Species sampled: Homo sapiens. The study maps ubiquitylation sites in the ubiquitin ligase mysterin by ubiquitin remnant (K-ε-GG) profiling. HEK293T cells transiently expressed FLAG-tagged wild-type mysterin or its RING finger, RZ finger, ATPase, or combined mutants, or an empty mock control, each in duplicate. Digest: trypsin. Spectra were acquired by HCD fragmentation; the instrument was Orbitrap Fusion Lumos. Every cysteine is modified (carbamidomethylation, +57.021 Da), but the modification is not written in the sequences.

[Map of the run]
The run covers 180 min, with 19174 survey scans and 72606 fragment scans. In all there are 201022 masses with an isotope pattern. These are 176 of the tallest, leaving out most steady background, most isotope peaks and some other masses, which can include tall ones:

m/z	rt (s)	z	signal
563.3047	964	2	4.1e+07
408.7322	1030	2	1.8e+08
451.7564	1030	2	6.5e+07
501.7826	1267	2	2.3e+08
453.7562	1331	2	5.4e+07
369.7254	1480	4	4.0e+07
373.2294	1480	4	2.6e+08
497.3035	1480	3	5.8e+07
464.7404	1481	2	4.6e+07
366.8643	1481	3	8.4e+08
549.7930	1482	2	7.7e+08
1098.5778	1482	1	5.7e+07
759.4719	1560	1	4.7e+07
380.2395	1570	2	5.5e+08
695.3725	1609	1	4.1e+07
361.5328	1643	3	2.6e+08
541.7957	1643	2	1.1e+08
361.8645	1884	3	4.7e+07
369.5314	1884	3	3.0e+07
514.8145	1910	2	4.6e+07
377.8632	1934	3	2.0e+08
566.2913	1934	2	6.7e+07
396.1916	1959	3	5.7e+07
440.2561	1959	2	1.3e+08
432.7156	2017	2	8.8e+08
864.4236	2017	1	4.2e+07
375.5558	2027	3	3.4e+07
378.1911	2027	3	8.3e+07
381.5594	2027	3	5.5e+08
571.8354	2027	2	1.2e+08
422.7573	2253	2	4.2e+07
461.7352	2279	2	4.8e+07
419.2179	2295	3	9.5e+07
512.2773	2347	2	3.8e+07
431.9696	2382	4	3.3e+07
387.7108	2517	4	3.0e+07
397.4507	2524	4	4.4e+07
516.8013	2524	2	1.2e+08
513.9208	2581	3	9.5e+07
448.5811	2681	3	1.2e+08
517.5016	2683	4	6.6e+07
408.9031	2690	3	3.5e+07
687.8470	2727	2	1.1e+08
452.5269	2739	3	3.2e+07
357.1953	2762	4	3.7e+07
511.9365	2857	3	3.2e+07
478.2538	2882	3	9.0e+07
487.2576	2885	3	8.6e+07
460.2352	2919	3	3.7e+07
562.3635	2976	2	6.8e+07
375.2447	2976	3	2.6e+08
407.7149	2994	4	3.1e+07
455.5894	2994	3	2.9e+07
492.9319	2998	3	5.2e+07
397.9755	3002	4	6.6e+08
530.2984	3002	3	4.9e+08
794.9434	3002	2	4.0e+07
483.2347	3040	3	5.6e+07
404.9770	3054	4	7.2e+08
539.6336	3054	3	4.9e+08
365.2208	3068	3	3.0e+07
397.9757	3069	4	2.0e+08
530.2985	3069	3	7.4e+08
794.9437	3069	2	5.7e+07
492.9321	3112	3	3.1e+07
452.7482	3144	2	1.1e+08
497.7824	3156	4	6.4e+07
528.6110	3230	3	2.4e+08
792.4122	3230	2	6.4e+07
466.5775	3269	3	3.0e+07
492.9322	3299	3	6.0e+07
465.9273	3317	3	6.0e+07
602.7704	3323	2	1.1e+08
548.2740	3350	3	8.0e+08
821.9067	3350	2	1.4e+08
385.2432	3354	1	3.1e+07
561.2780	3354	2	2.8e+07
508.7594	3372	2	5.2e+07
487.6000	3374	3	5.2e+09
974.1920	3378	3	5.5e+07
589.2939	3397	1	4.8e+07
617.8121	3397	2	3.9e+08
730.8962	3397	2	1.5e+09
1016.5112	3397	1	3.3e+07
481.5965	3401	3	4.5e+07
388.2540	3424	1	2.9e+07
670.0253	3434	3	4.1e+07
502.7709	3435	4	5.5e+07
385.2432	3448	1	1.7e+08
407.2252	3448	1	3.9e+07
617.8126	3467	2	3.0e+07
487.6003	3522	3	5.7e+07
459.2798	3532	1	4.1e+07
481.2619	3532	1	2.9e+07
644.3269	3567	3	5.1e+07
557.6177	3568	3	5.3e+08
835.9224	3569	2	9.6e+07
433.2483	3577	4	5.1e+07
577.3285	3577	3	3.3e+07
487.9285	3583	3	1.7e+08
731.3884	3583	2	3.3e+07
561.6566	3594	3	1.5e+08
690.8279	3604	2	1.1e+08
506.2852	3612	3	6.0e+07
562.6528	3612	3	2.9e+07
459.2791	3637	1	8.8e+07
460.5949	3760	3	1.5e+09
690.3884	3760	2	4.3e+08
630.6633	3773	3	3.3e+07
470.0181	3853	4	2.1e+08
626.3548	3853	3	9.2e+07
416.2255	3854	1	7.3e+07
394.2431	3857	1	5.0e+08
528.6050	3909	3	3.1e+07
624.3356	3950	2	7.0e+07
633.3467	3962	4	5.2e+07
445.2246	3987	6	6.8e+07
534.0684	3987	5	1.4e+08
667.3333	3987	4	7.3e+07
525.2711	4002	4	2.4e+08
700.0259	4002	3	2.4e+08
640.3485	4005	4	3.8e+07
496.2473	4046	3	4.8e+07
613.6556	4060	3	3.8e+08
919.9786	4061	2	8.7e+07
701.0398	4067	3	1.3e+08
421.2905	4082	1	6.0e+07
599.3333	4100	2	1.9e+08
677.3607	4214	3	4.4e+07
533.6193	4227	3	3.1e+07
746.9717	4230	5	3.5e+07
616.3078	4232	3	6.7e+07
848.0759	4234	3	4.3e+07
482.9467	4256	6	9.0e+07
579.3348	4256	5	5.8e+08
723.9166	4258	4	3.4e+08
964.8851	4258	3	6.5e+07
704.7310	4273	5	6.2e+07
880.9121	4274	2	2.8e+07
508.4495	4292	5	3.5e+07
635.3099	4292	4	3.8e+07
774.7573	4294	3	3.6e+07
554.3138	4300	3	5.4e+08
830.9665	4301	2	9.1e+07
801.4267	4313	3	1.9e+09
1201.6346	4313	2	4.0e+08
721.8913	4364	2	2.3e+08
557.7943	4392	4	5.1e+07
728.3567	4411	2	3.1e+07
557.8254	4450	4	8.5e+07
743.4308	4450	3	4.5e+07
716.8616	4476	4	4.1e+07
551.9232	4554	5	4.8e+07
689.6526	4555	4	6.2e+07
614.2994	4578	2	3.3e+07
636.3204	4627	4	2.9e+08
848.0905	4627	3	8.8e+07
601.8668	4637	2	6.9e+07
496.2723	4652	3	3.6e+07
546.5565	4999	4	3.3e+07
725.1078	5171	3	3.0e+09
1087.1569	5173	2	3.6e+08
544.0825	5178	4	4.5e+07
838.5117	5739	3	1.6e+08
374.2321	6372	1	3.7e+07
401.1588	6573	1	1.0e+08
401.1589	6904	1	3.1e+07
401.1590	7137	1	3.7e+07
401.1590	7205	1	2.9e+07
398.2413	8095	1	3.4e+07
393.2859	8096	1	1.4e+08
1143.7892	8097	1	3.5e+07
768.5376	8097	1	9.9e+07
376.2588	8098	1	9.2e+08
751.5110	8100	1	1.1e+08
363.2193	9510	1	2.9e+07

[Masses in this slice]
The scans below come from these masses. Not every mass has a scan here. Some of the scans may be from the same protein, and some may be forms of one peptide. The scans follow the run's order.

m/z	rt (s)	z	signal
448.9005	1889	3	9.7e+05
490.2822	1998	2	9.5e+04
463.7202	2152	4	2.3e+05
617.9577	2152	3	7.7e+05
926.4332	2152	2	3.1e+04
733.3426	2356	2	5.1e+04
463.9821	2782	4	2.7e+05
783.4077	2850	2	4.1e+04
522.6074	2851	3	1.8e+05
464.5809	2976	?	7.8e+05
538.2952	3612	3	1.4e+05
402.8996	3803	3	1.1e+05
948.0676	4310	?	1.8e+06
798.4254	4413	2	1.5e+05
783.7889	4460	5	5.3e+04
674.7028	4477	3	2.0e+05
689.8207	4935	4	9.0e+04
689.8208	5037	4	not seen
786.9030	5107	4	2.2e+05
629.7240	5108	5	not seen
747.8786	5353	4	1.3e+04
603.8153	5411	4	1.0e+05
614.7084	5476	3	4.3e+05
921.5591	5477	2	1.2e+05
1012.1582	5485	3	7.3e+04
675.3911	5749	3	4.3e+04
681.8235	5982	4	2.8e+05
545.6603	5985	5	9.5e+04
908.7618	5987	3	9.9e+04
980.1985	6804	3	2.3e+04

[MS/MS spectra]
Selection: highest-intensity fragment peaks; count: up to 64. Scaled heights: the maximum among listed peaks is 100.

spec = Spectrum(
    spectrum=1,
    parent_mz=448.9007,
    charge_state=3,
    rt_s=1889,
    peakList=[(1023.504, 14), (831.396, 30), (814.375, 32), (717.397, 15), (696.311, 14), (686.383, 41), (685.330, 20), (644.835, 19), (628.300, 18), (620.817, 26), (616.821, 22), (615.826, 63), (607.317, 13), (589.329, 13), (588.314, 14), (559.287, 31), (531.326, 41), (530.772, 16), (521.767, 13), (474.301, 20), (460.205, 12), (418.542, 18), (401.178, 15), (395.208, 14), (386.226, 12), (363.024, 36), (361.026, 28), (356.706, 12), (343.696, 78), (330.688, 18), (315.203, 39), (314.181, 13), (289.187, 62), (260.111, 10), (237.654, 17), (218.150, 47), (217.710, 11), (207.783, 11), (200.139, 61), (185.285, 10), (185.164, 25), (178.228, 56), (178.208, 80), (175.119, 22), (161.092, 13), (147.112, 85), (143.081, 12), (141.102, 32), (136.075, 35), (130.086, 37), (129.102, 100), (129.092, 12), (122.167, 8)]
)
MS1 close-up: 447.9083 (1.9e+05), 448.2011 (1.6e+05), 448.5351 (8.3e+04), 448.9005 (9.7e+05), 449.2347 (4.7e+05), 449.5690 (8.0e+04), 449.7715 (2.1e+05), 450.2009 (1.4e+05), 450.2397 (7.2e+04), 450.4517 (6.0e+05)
Peaks accounted for: 147.112: y(1)+ +K, 218.150: y(2)+ +A, 289.187: y(3)+ +A, 531.326: y(4)+ +K[GG], 330.688: y(5)++ +E, 717.397: y(6)+ +G, 559.287: y(9)++ +RED, 615.826: y(10)++ +L, 628.300: b(5)+, 685.330: b(6)+ +G, 814.375: b(7)+ +E, 129.102: y(1)-H2O+, 130.086: y(1)-NH3+, 607.317: y(10)-NH3++, 200.139: a(2)+, 401.178: internal RED
Possible peptides:
1) NLREDGEK[GG]AAK	99%

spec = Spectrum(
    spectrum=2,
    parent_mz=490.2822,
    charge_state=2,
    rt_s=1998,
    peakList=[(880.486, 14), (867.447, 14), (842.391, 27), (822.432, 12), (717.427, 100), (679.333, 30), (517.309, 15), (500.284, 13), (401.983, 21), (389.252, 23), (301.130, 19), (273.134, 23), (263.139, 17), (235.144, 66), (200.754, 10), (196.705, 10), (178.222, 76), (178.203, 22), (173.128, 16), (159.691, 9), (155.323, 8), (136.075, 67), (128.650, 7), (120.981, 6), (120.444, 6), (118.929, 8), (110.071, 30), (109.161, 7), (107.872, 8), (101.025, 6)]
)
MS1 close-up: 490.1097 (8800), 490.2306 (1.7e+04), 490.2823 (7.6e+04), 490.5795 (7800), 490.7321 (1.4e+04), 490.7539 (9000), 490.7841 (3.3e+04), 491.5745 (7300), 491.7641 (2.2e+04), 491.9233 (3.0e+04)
Peaks accounted for: 389.252: y(2)+ +K[GG]K, 517.309: y(3)+ +Q, 717.427: y(5)+ +SI, 880.486: y(6)+ +Y, 263.139: b(2)+ +VY, 500.284: y(3)-NH3+, 235.144: a(2)+, 136.075: immonium Y
Possible peptides:
1) VYSIQK[GG]K	50%
2) VYSIQKK[GG]	50%

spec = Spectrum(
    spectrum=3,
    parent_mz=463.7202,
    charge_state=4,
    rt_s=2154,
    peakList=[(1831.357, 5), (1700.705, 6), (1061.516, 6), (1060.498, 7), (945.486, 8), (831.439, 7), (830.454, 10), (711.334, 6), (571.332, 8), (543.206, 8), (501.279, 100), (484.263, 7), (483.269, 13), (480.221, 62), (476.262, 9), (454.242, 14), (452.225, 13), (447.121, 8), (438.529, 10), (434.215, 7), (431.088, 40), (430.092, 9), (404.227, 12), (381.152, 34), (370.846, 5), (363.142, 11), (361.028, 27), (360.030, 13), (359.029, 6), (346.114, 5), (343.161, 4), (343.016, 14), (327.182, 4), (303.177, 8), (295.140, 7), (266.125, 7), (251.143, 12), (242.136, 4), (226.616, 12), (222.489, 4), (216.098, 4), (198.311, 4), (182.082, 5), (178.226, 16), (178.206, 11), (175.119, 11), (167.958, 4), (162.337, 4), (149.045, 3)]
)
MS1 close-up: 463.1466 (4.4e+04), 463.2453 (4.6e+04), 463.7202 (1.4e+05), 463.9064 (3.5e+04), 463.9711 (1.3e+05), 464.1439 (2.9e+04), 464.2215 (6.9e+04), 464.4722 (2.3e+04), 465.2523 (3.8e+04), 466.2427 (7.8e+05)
Peaks accounted for: 175.119: y(1)+ +R, 303.177: y(2)+ +Q, 404.227: y(3)+ +T, 501.279: y(4)+ +P, 251.143: y(4)++, 830.454: y(6)+ +SK[GG], 945.486: y(7)+ +D, 1060.498: y(8)+ +D, 266.125: b(2)+ +HQ, 381.152: b(3)+ +D, 480.221: b(4)+ +V, 483.269: y(4)-H2O+, 242.136: y(4)-H2O++, 363.142: b(3)-H2O+, 452.225: a(4)+, 216.098: internal SQ, 343.161: internal QDV, 543.206: internal PSQDD
Possible peptides:
1) HQDVPSQDDSK[GG]PTQR	99%

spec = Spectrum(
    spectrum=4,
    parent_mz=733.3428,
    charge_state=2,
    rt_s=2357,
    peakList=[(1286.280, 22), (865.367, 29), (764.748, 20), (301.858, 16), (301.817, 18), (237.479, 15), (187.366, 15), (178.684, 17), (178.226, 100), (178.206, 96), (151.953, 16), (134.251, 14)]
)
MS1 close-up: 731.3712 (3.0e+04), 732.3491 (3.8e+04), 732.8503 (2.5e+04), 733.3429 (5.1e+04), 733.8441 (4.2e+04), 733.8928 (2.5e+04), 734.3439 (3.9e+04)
Peaks accounted for: 865.367: y(7)+
Possible peptides:
1) LMNK[GG]CEDISNK	60%
2) another sequence or form	40%

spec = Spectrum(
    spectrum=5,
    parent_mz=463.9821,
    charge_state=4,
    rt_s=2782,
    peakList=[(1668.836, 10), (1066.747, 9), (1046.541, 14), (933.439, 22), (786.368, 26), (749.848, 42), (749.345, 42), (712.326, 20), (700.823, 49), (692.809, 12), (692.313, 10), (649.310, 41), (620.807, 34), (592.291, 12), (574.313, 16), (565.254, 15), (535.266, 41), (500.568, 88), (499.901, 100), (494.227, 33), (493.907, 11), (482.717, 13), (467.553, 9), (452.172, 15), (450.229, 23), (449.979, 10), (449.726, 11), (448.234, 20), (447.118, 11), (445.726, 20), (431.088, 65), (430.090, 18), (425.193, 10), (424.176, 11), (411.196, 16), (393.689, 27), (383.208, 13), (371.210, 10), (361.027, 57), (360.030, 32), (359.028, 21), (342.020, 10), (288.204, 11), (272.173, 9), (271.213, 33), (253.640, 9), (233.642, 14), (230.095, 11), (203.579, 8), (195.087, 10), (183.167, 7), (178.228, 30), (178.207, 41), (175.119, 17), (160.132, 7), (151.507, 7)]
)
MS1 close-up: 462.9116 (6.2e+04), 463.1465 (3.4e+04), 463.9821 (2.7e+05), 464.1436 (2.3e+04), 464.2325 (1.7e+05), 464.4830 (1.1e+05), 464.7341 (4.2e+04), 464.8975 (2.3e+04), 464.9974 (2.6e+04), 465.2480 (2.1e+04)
Peaks accounted for: 175.119: y(1)+ +R, 288.204: y(2)+ +L, 448.234: y(3)+ +C, 535.266: y(4)+ +S, 649.310: y(5)+ +N, 786.368: y(6)+ +H, 393.689: y(6)++, 933.439: y(7)+ +F, 592.291: y(9)++ +HL, 620.807: y(10)++ +G, 700.823: y(11)++ +C, 467.553: y(11)+++, 749.345: y(12)++ +P, 499.901: y(12)+++, 692.313: y(11)-NH3++, 452.172: internal PCGH, 565.254: internal PCGHL, 712.326: internal PCGHLF, 692.809: y(11)-NH3++ M+1, 749.848: y(12)++ M+1
Possible peptides:
1) K[GG]LPCGHLFHNSCLR	99%

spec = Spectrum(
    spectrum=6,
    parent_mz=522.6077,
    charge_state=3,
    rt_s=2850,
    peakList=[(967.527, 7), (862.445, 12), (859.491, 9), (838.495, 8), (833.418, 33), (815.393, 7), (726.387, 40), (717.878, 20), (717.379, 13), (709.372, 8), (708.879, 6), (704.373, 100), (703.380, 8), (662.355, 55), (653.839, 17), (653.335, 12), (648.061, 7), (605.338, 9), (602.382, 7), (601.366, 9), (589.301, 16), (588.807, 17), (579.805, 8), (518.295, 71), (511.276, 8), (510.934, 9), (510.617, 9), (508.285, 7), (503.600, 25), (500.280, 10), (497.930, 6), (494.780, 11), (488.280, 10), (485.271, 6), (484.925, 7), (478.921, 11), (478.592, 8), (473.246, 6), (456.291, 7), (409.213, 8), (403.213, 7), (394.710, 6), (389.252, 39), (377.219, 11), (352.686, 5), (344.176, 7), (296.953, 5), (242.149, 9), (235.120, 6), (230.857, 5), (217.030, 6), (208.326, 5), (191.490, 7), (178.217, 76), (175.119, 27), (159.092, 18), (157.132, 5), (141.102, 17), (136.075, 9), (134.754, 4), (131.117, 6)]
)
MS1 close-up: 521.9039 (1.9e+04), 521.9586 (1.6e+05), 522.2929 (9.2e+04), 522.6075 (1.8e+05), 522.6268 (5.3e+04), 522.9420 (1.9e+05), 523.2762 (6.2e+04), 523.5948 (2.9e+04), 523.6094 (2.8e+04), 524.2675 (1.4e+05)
Peaks accounted for: 175.119: y(1)+ +R, 389.252: y(3)+ +TI, 518.295: y(4)+ +E, 704.373: y(5)+ +W, 833.418: y(6)+ +E, 588.807: y(9)++ +TNK, 862.445: b(6)+, 500.280: y(4)-H2O+, 344.176: y(5)-NH3++, 579.805: y(9)-H2O++, 653.335: y(10)-H2O++, 159.092: immonium W, 653.839: y(10)-H2O++ M+1
Possible peptides:
1) K[GG]FTNKEWETIR	90%
2) KFTNK[GG]EWETIR	5%

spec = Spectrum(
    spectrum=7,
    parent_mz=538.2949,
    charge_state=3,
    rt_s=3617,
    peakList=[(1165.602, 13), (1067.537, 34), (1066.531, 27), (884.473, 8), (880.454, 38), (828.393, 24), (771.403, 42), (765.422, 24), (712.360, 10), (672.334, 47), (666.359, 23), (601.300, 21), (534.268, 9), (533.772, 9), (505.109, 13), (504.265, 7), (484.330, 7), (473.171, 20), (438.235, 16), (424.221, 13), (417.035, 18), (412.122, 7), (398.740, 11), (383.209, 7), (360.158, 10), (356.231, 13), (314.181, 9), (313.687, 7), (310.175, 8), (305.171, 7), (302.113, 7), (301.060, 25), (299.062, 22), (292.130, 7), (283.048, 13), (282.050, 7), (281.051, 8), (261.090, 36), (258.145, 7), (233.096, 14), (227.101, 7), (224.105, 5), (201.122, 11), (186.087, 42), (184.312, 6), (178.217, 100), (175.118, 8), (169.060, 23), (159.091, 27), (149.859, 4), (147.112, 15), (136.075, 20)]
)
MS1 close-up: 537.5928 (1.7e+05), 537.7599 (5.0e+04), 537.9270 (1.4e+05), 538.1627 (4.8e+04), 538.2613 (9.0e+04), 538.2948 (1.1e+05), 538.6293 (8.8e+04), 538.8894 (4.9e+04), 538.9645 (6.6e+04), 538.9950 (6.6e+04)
Peaks accounted for: 147.112: y(1)+ +K, 438.235: y(3)+ +YQ, 601.300: y(4)+ +Y, 672.334: y(5)+ +A, 771.403: y(6)+ +V, 884.473: y(7)+ +L, 258.145: y(2)-NH3+, 712.360: b(6)-NH3+, 136.075: immonium Y
Possible peptides:
1) QSISK[GG]ALVAYYQK	99%

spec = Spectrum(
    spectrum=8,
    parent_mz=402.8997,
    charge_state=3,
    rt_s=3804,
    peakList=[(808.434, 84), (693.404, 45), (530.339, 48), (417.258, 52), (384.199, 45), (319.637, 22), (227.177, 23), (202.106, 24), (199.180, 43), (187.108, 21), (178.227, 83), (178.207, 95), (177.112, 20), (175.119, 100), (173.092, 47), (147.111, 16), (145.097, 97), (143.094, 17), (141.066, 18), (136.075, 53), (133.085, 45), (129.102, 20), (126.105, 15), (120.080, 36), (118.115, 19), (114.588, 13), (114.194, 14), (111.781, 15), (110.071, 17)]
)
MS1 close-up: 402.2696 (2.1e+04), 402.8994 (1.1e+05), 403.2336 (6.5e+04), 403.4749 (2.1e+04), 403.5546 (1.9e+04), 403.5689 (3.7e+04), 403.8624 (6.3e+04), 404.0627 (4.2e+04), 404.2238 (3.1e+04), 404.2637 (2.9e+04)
Peaks accounted for: 175.119: y(1)+ +R, 417.258: y(2)+ +K[GG], 530.339: y(3)+ +I, 693.404: y(4)+ +Y, 808.434: y(5)+ +D, 173.092: b(2)+ +TA, 145.097: a(2)+, 199.180: internal LL-CO, 227.177: internal LL, 136.075: immonium Y
Possible peptides:
1) TALLDYIK[GG]R	99%

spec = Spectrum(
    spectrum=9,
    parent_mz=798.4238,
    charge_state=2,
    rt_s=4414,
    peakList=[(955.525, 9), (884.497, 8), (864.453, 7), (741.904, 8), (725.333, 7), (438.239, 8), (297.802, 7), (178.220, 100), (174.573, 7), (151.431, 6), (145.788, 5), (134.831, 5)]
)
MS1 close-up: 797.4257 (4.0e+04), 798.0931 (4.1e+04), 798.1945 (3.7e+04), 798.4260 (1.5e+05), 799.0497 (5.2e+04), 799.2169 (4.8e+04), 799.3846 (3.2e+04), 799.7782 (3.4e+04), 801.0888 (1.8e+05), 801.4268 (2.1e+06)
Peaks accounted for: 438.239: y(3)+ +YQK, 884.497: y(7)+, 955.525: y(8)+ +A
Possible peptides:
1) [Gln->pyro-Glu]-QSISK[GG]ALVAYYQK	90%

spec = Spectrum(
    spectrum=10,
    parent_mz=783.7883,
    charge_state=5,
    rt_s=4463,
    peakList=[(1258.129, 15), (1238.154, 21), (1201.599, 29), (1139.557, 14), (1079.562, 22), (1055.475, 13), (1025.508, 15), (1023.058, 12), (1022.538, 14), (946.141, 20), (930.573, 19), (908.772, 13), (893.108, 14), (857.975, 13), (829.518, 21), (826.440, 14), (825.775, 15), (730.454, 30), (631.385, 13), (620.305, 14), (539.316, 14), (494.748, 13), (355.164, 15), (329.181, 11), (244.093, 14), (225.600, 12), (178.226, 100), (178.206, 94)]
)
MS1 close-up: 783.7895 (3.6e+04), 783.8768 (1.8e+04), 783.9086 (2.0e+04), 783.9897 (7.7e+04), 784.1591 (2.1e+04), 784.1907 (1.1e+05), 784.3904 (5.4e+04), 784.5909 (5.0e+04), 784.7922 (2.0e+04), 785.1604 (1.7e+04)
Peaks accounted for: 631.385: y(4)+, 730.454: y(5)+ +V, 829.518: y(6)+ +V, 930.573: y(7)+ +T, 857.975: y(13)++, 1079.562: y(17)++, 1201.599: y(19)++ +DE, 893.108: y(21)+++ +FQ
Possible peptides:
1) VNDNKEPEQIAFQDEDEAQLNKENWTVVK[GG]TLR	90%

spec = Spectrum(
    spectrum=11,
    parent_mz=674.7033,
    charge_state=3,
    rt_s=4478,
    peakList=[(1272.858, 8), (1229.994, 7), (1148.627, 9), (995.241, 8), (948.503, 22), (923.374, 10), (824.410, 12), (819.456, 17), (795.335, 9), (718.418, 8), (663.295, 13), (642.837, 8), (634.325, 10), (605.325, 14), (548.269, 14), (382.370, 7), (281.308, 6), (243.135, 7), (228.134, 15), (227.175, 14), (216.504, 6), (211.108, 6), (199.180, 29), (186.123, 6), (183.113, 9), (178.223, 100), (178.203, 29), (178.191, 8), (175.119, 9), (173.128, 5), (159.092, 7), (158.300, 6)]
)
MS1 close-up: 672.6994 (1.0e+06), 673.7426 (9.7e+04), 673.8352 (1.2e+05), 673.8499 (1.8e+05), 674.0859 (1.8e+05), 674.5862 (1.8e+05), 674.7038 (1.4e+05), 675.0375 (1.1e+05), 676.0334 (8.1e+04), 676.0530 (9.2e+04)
Peaks accounted for: 605.325: y(6)+, 718.418: y(7)+ +L, 819.456: y(8)+ +T, 948.503: y(9)+ +E, 1148.627: y(11)+ +SL, 227.175: b(2)+ +LL, 199.180: a(2)+
Possible peptides:
1) LLEFQK[GG]SLETLNTAATK at M+1	90%

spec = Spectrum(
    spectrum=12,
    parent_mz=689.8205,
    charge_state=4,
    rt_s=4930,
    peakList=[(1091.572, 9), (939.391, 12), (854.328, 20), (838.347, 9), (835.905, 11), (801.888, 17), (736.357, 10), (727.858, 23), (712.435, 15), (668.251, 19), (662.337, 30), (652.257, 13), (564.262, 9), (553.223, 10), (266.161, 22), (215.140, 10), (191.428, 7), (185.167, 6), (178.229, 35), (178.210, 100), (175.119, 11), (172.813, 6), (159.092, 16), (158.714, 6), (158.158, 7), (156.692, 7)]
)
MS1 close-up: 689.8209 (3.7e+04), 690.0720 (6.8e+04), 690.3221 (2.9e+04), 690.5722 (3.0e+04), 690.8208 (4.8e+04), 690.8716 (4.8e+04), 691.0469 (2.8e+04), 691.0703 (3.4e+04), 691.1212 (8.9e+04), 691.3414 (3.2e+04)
Peaks accounted for: 175.119: y(1)+ +R, 553.223: y(4)+ +M[Oxidation]AC, 668.251: y(5)+ +D, 854.328: y(6)+ +W, 266.161: b(2)+ +HK, 662.337: b(11)++, 727.858: b(12)++ +M, 835.905: b(14)-H2O++, 159.092: immonium W
Possible peptides:
1) HKPFVSHFM[Oxidation]PVMFSLTWDM[Oxidation]ACR	85%
2) HKPFVSHFMPVM[Oxidation]FSLTWDM[Oxidation]ACR	5%

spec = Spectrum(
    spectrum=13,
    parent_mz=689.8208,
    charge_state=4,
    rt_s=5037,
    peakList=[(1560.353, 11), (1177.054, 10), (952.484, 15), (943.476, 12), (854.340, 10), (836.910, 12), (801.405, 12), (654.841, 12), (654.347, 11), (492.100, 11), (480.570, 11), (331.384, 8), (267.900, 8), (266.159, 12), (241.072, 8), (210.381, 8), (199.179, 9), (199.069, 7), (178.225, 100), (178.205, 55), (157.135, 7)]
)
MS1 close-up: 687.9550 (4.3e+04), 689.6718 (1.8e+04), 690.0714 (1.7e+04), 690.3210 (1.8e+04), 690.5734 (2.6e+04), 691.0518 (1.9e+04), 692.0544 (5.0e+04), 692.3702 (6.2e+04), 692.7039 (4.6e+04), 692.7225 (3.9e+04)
Peaks accounted for: 854.340: y(6)+, 266.159: b(2)+ +HK, 654.347: b(11)++, 801.405: b(13)++ +M[Oxidation]F, 943.476: b(16)-NH3++
Possible peptides:
1) HKPFVSHFMPVM[Oxidation]FSLTWDM[Oxidation]ACR	35%
2) HKPFVSHFM[Oxidation]PVMFSLTWDM[Oxidation]ACR	20%
3) another sequence or form	45%

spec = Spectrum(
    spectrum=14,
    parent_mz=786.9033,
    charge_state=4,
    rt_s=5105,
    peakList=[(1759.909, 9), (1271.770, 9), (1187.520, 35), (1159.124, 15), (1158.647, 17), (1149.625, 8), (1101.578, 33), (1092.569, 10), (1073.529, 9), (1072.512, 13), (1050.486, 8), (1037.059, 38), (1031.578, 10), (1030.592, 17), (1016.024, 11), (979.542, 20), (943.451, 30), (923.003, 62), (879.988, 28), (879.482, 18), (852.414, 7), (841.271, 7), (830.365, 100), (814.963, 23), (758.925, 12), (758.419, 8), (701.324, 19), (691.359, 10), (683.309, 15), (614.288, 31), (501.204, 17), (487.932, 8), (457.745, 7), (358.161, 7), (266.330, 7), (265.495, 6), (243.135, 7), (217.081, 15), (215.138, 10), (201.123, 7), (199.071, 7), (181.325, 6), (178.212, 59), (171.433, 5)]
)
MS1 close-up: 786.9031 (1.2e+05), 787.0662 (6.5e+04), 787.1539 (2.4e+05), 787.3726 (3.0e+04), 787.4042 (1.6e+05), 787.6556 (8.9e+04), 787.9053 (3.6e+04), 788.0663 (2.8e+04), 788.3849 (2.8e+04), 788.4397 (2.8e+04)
Peaks accounted for: 1030.592: y(8)+, 1271.770: y(10)+ +LK, 758.419: y(12)++ +ED, 814.963: y(13)++ +L, 879.482: y(14)++ +E, 923.003: y(15)++ +S, 979.542: y(16)++ +L, 1037.059: y(17)++ +D, 1101.578: y(18)++ +E, 501.204: b(4)+, 614.288: b(5)+ +I, 701.324: b(6)+ +S, 830.365: b(7)+ +E, 943.451: b(8)+ +L, 1187.520: b(10)+ +ED, 1092.569: y(18)-H2O++, 1149.625: y(19)-NH3++, 683.309: b(6)-H2O+, 199.071: internal SE-H2O, 201.123: internal IS, 215.138: internal TL, 217.081: internal SE, 243.135: internal EL, 358.161: internal LED, 758.925: y(12)++ M+1, 879.988: y(14)++ M+1
Possible peptides:
1) RNDDISELEDLSELEDLKDAKLQTLK[GG]	70%
2) RNDDISELEDLSELEDLKDAK[GG]LQTLK	25%

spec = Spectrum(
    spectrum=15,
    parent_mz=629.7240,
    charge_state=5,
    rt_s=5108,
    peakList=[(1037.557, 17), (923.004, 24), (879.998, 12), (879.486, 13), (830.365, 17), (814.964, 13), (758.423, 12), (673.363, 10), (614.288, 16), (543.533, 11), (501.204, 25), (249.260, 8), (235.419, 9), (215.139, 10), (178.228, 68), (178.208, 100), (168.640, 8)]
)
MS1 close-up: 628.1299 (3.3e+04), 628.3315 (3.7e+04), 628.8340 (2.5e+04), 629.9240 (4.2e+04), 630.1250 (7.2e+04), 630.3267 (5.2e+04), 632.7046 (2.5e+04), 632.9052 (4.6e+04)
Peaks accounted for: 758.423: y(12)++, 814.964: y(13)++ +L, 879.486: y(14)++ +E, 923.004: y(15)++ +S, 501.204: b(4)+, 614.288: b(5)+ +I, 830.365: b(7)+ +SE
Possible peptides:
1) RNDDISELEDLSELEDLKDAK[GG]LQTLK	35%
2) RNDDISELEDLSELEDLK[GG]DAKLQTLK	30%
3) RNDDISELEDLSELEDLKDAKLQTLK[GG]	25%

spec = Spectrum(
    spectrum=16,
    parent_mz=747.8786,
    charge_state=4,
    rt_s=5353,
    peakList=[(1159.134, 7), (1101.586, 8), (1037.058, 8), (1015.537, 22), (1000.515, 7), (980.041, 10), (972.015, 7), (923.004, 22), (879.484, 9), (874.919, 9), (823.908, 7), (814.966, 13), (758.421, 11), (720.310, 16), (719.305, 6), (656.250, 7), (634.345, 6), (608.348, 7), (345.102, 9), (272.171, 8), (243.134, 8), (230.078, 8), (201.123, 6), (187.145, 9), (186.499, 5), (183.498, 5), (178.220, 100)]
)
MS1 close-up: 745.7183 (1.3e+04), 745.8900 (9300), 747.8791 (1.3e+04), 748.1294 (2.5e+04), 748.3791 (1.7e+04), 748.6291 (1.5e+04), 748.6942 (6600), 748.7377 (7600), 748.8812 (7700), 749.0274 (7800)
Peaks accounted for: 758.421: y(12)++, 814.966: y(13)++ +L, 879.484: y(14)++ +E, 923.004: y(15)++ +S, 1037.058: y(17)++ +DL, 1101.586: y(18)++ +E, 230.078: b(2)+ +ND, 345.102: b(3)+ +D, 656.250: b(6)-H2O+
Possible peptides:
1) NDDISELEDLSELEDLKDAK[GG]LQTLK	45%
2) NDDISELEDLSELEDLK[GG]DAKLQTLK	40%
3) another sequence or form	15%

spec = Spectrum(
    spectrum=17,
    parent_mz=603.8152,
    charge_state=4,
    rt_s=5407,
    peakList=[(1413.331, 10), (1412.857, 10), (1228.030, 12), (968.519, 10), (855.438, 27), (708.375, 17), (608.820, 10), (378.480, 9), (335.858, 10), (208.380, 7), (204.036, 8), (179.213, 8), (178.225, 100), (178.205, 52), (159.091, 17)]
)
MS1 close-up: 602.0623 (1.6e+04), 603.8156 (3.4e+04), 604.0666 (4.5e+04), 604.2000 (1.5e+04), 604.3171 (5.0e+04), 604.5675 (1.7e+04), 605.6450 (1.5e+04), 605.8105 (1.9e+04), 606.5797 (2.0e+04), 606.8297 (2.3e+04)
Peaks accounted for: 708.375: y(5)+, 855.438: y(6)+ +F, 968.519: y(7)+ +L, 159.091: immonium W
Possible peptides:
1) ITELRPFNSWEALFTK[GG]MSK	55%
2) another sequence or form	45%

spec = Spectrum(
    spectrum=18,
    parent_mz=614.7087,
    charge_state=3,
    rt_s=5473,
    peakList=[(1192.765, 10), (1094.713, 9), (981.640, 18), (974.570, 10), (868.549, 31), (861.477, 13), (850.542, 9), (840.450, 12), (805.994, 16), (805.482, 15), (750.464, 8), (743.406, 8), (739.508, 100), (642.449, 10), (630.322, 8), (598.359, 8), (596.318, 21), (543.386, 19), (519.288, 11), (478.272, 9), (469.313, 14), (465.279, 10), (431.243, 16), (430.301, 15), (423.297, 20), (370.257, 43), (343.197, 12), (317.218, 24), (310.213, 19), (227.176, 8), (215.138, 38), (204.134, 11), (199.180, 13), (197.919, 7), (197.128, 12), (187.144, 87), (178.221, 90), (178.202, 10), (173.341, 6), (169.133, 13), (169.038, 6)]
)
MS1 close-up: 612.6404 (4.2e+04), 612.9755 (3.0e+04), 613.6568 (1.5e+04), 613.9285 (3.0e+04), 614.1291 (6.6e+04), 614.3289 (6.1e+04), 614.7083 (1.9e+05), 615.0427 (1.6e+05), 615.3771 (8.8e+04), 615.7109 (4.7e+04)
Peaks accounted for: 204.134: y(2)+ +GK, 317.218: y(3)+ +L, 430.301: y(4)+ +L, 543.386: y(5)+ +L, 642.449: y(6)+ +V, 739.508: y(7)+ +P, 370.257: y(7)++, 868.549: y(8)+ +E, 981.640: y(9)+ +L, 1094.713: y(10)+ +L, 750.464: y(12)++ +YK[GG], 215.138: b(2)+ +TL, 343.197: b(3)+ +Q, 861.477: b(6)+ +YK[GG]L, 431.243: b(6)++, 974.570: b(7)+ +L, 850.542: y(8)-H2O+, 805.482: y(13)-H2O++, 197.128: b(2)-H2O+, 187.144: a(2)+, 199.180: internal LL-CO, 227.176: internal LL, 310.213: internal PVL, 423.297: internal PVLL, 469.313: internal K[GG]LL, 519.288: internal YK[GG]L, 598.359: internal K[GG]LLE
Possible peptides:
1) TLQYK[GG]LLEPVLLLGK	99%

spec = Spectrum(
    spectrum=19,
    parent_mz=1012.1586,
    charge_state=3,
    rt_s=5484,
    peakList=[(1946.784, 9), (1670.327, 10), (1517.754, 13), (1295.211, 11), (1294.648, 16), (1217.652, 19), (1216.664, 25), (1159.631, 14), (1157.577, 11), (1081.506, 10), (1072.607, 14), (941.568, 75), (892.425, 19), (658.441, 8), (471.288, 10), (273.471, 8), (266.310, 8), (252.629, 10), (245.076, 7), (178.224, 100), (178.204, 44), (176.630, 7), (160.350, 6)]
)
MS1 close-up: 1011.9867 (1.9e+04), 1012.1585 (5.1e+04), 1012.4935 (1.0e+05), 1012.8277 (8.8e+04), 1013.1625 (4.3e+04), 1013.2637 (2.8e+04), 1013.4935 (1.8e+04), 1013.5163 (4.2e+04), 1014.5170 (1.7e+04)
Peaks accounted for: 941.568: y(9)+, 471.288: y(9)++, 1072.607: y(10)+ +M, 1159.631: y(11)+ +S, 1216.664: y(12)+ +G, 1517.754: y(15)+ +GDE
Possible peptides:
1) LK[GG]LEQDMTTVDEGDEGSMPADIATLLK	60%
2) another sequence or form	40%

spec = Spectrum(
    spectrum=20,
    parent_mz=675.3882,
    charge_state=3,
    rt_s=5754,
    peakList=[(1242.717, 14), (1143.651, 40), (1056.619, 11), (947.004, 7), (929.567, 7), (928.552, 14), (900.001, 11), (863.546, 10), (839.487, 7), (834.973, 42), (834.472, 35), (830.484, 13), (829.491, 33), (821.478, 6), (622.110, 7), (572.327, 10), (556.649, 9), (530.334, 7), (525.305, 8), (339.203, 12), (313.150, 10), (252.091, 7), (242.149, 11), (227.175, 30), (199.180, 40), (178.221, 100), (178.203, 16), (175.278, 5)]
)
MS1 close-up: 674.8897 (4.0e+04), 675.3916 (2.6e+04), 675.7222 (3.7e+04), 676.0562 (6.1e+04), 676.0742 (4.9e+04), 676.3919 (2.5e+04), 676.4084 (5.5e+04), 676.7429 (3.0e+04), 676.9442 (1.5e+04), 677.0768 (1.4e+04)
Peaks accounted for: nothing assigned
Possible peptides: not identified

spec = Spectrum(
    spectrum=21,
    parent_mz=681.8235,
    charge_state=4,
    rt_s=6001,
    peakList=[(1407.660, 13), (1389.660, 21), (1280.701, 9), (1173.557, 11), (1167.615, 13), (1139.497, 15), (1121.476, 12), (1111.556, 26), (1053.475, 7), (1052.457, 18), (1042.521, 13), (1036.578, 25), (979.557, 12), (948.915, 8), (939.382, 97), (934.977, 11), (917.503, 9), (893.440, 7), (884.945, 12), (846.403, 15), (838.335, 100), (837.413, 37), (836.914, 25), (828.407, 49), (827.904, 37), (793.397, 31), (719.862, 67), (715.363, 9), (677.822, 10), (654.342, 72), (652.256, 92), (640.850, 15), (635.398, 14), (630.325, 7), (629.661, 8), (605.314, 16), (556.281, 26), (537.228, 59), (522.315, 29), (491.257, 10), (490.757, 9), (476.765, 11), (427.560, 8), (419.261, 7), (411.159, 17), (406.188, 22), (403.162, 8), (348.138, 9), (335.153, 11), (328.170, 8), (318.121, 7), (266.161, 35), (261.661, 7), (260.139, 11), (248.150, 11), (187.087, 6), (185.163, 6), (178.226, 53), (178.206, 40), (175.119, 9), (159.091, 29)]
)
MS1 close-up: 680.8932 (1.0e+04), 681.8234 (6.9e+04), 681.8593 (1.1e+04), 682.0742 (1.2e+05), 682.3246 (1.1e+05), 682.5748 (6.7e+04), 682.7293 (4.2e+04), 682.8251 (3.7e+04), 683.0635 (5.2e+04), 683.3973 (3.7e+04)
Peaks accounted for: 175.119: y(1)+ +R, 335.153: y(2)+ +C, 406.188: y(3)+ +A, 537.228: y(4)+ +M, 652.256: y(5)+ +D, 838.335: y(6)+ +W, 939.382: y(7)+ +T, 1052.457: y(8)+ +L, 1139.497: y(9)+ +S, 266.161: b(2)+ +HK, 490.757: b(8)++, 1111.556: b(9)+ +M, 556.281: b(9)++, 654.342: b(11)++ +PV, 719.862: b(12)++ +M, 793.397: b(13)++ +F, 836.914: b(14)++ +S, 629.661: b(16)+++ +LT, 318.121: y(2)-NH3+, 411.159: y(6)-NH3++, 1121.476: y(9)-H2O+, 248.150: b(2)-H2O+, 827.904: b(14)-H2O++, 828.407: b(14)-NH3++, 884.945: b(15)-NH3++, 934.977: b(16)-H2O++, 328.170: internal MPV, 403.162: internal TWD, 715.363: internal PFVSHF, 159.091: immonium W, 491.257: b(8)++ M+1, 837.413: b(14)++ M+1
Possible peptides:
1) HKPFVSHFMPVMFSLTWDMACR	99%

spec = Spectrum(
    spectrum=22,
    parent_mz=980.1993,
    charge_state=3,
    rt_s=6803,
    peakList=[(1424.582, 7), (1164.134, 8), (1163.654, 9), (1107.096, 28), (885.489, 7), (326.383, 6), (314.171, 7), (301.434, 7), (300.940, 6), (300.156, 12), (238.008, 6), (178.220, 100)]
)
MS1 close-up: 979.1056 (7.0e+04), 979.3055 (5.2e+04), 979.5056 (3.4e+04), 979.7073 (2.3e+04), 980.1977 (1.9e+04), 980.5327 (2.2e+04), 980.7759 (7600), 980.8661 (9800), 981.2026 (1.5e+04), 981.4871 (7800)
Peaks accounted for: 1107.096: y(18)++, 1163.654: y(19)++ +L, 300.156: b(3)+ +VAE, 885.489: y(14)-H2O++, 314.171: internal AEL
Possible peptides:
1) VAELAELPVDNLVIK[GG]EITQEMQTLK	45%
2) VAELAELPVDNLVIKEITQEMQTLK[GG]	10%
3) another sequence or form	45%

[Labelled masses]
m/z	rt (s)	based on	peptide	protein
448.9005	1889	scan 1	NLREDGEK[GG]AAK	GNAI3
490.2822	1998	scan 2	VYSIQK[GG]K (site uncertain)	CHAF1B
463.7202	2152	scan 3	HQDVPSQDDSK[GG]PTQR	AASDHPPT
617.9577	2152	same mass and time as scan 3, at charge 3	HQDVPSQDDSK[GG]PTQR	AASDHPPT
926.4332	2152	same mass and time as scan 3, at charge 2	HQDVPSQDDSK[GG]PTQR	AASDHPPT
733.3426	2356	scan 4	LMNK[GG]CEDISNK (uncertain)	SMARCAD1, if the peptide is right
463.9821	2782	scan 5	K[GG]LPCGHLFHNSCLR	AMFR
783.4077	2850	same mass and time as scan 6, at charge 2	K[GG]FTNKEWETIR (site uncertain)	AASDHPPT
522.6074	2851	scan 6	K[GG]FTNKEWETIR (site uncertain)	AASDHPPT
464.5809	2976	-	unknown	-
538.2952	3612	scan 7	QSISK[GG]ALVAYYQK	RPS16
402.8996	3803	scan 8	TALLDYIK[GG]R	SPG11
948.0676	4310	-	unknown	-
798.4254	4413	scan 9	[Gln->pyro-Glu]-QSISK[GG]ALVAYYQK	RPS16
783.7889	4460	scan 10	VNDNKEPEQIAFQDEDEAQLNKENWTVVK[GG]TLR	CHAF1B
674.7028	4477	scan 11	LLEFQK[GG]SLETLNTAATK at M+1	SPG11
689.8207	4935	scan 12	HKPFVSHFM[Oxidation]PVMFSLTWDM[Oxidation]ACR (site uncertain)	TUFM
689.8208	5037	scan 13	HKPFVSHFMPVM[Oxidation]FSLTWDM[Oxidation]ACR (only a guess)	TUFM, if the peptide is right
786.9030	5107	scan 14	RNDDISELEDLSELEDLKDAKLQTLK[GG] (site uncertain)	SMARCAD1
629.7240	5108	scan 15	RNDDISELEDLSELEDLKDAK[GG]LQTLK (site uncertain)	SMARCAD1
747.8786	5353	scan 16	NDDISELEDLSELEDLKDAK[GG]LQTLK (site uncertain)	SMARCAD1
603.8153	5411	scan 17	ITELRPFNSWEALFTK[GG]MSK (uncertain)	SMARCAD1, if the peptide is right
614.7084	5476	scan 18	TLQYK[GG]LLEPVLLLGK	RPS16
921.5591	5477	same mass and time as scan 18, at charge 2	TLQYK[GG]LLEPVLLLGK	RPS16
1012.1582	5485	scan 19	LK[GG]LEQDMTTVDEGDEGSMPADIATLLK (uncertain)	SMARCAD1, if the peptide is right
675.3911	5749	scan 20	unknown	-
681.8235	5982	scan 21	HKPFVSHFMPVMFSLTWDMACR	TUFM
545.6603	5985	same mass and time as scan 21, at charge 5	HKPFVSHFMPVMFSLTWDMACR	TUFM
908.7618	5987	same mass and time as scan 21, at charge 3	HKPFVSHFMPVMFSLTWDMACR	TUFM
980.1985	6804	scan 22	VAELAELPVDNLVIK[GG]EITQEMQTLK (only a guess)	SPG11, if the peptide is right

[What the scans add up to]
- Scans 2 and 10: 2 peptides of Chromatin assembly factor 1 subunit B (CHAF1B, Q13112). These scans cover residues 95-126 and 197-203 of its 559 residues.
- Scans 3 and 6: 2 peptides of L-aminoadipate-semialdehyde dehydrogenase-phosphopantetheinyl transferase (AASDHPPT, Q9NRN7). These scans cover residues 151-161 and 253-267 of its 309 residues.
- Scans 7, 9 and 18: 2 peptides of Small ribosomal subunit protein uS9 (RPS16, P62249). These scans cover residues 46-60 and 86-98 of its 146 residues.
- Scans 8 and 11: 2 peptides of Spatacsin (SPG11, Q96JI7). These scans cover residues 1572-1588 and 2201-2209 of its 2443 residues. Scan 22 may belong here too.
- Scans 14, 15 and 16: 2 peptides of SWI/SNF-related matrix-associated actin-dependent regulator of chromatin subfamily A containing DEAD/H box 1 (SMARCAD1, Q9H4L7). These scans cover residues 141-166 of its 1026 residues. Scans 4, 17 and 19 may belong here too.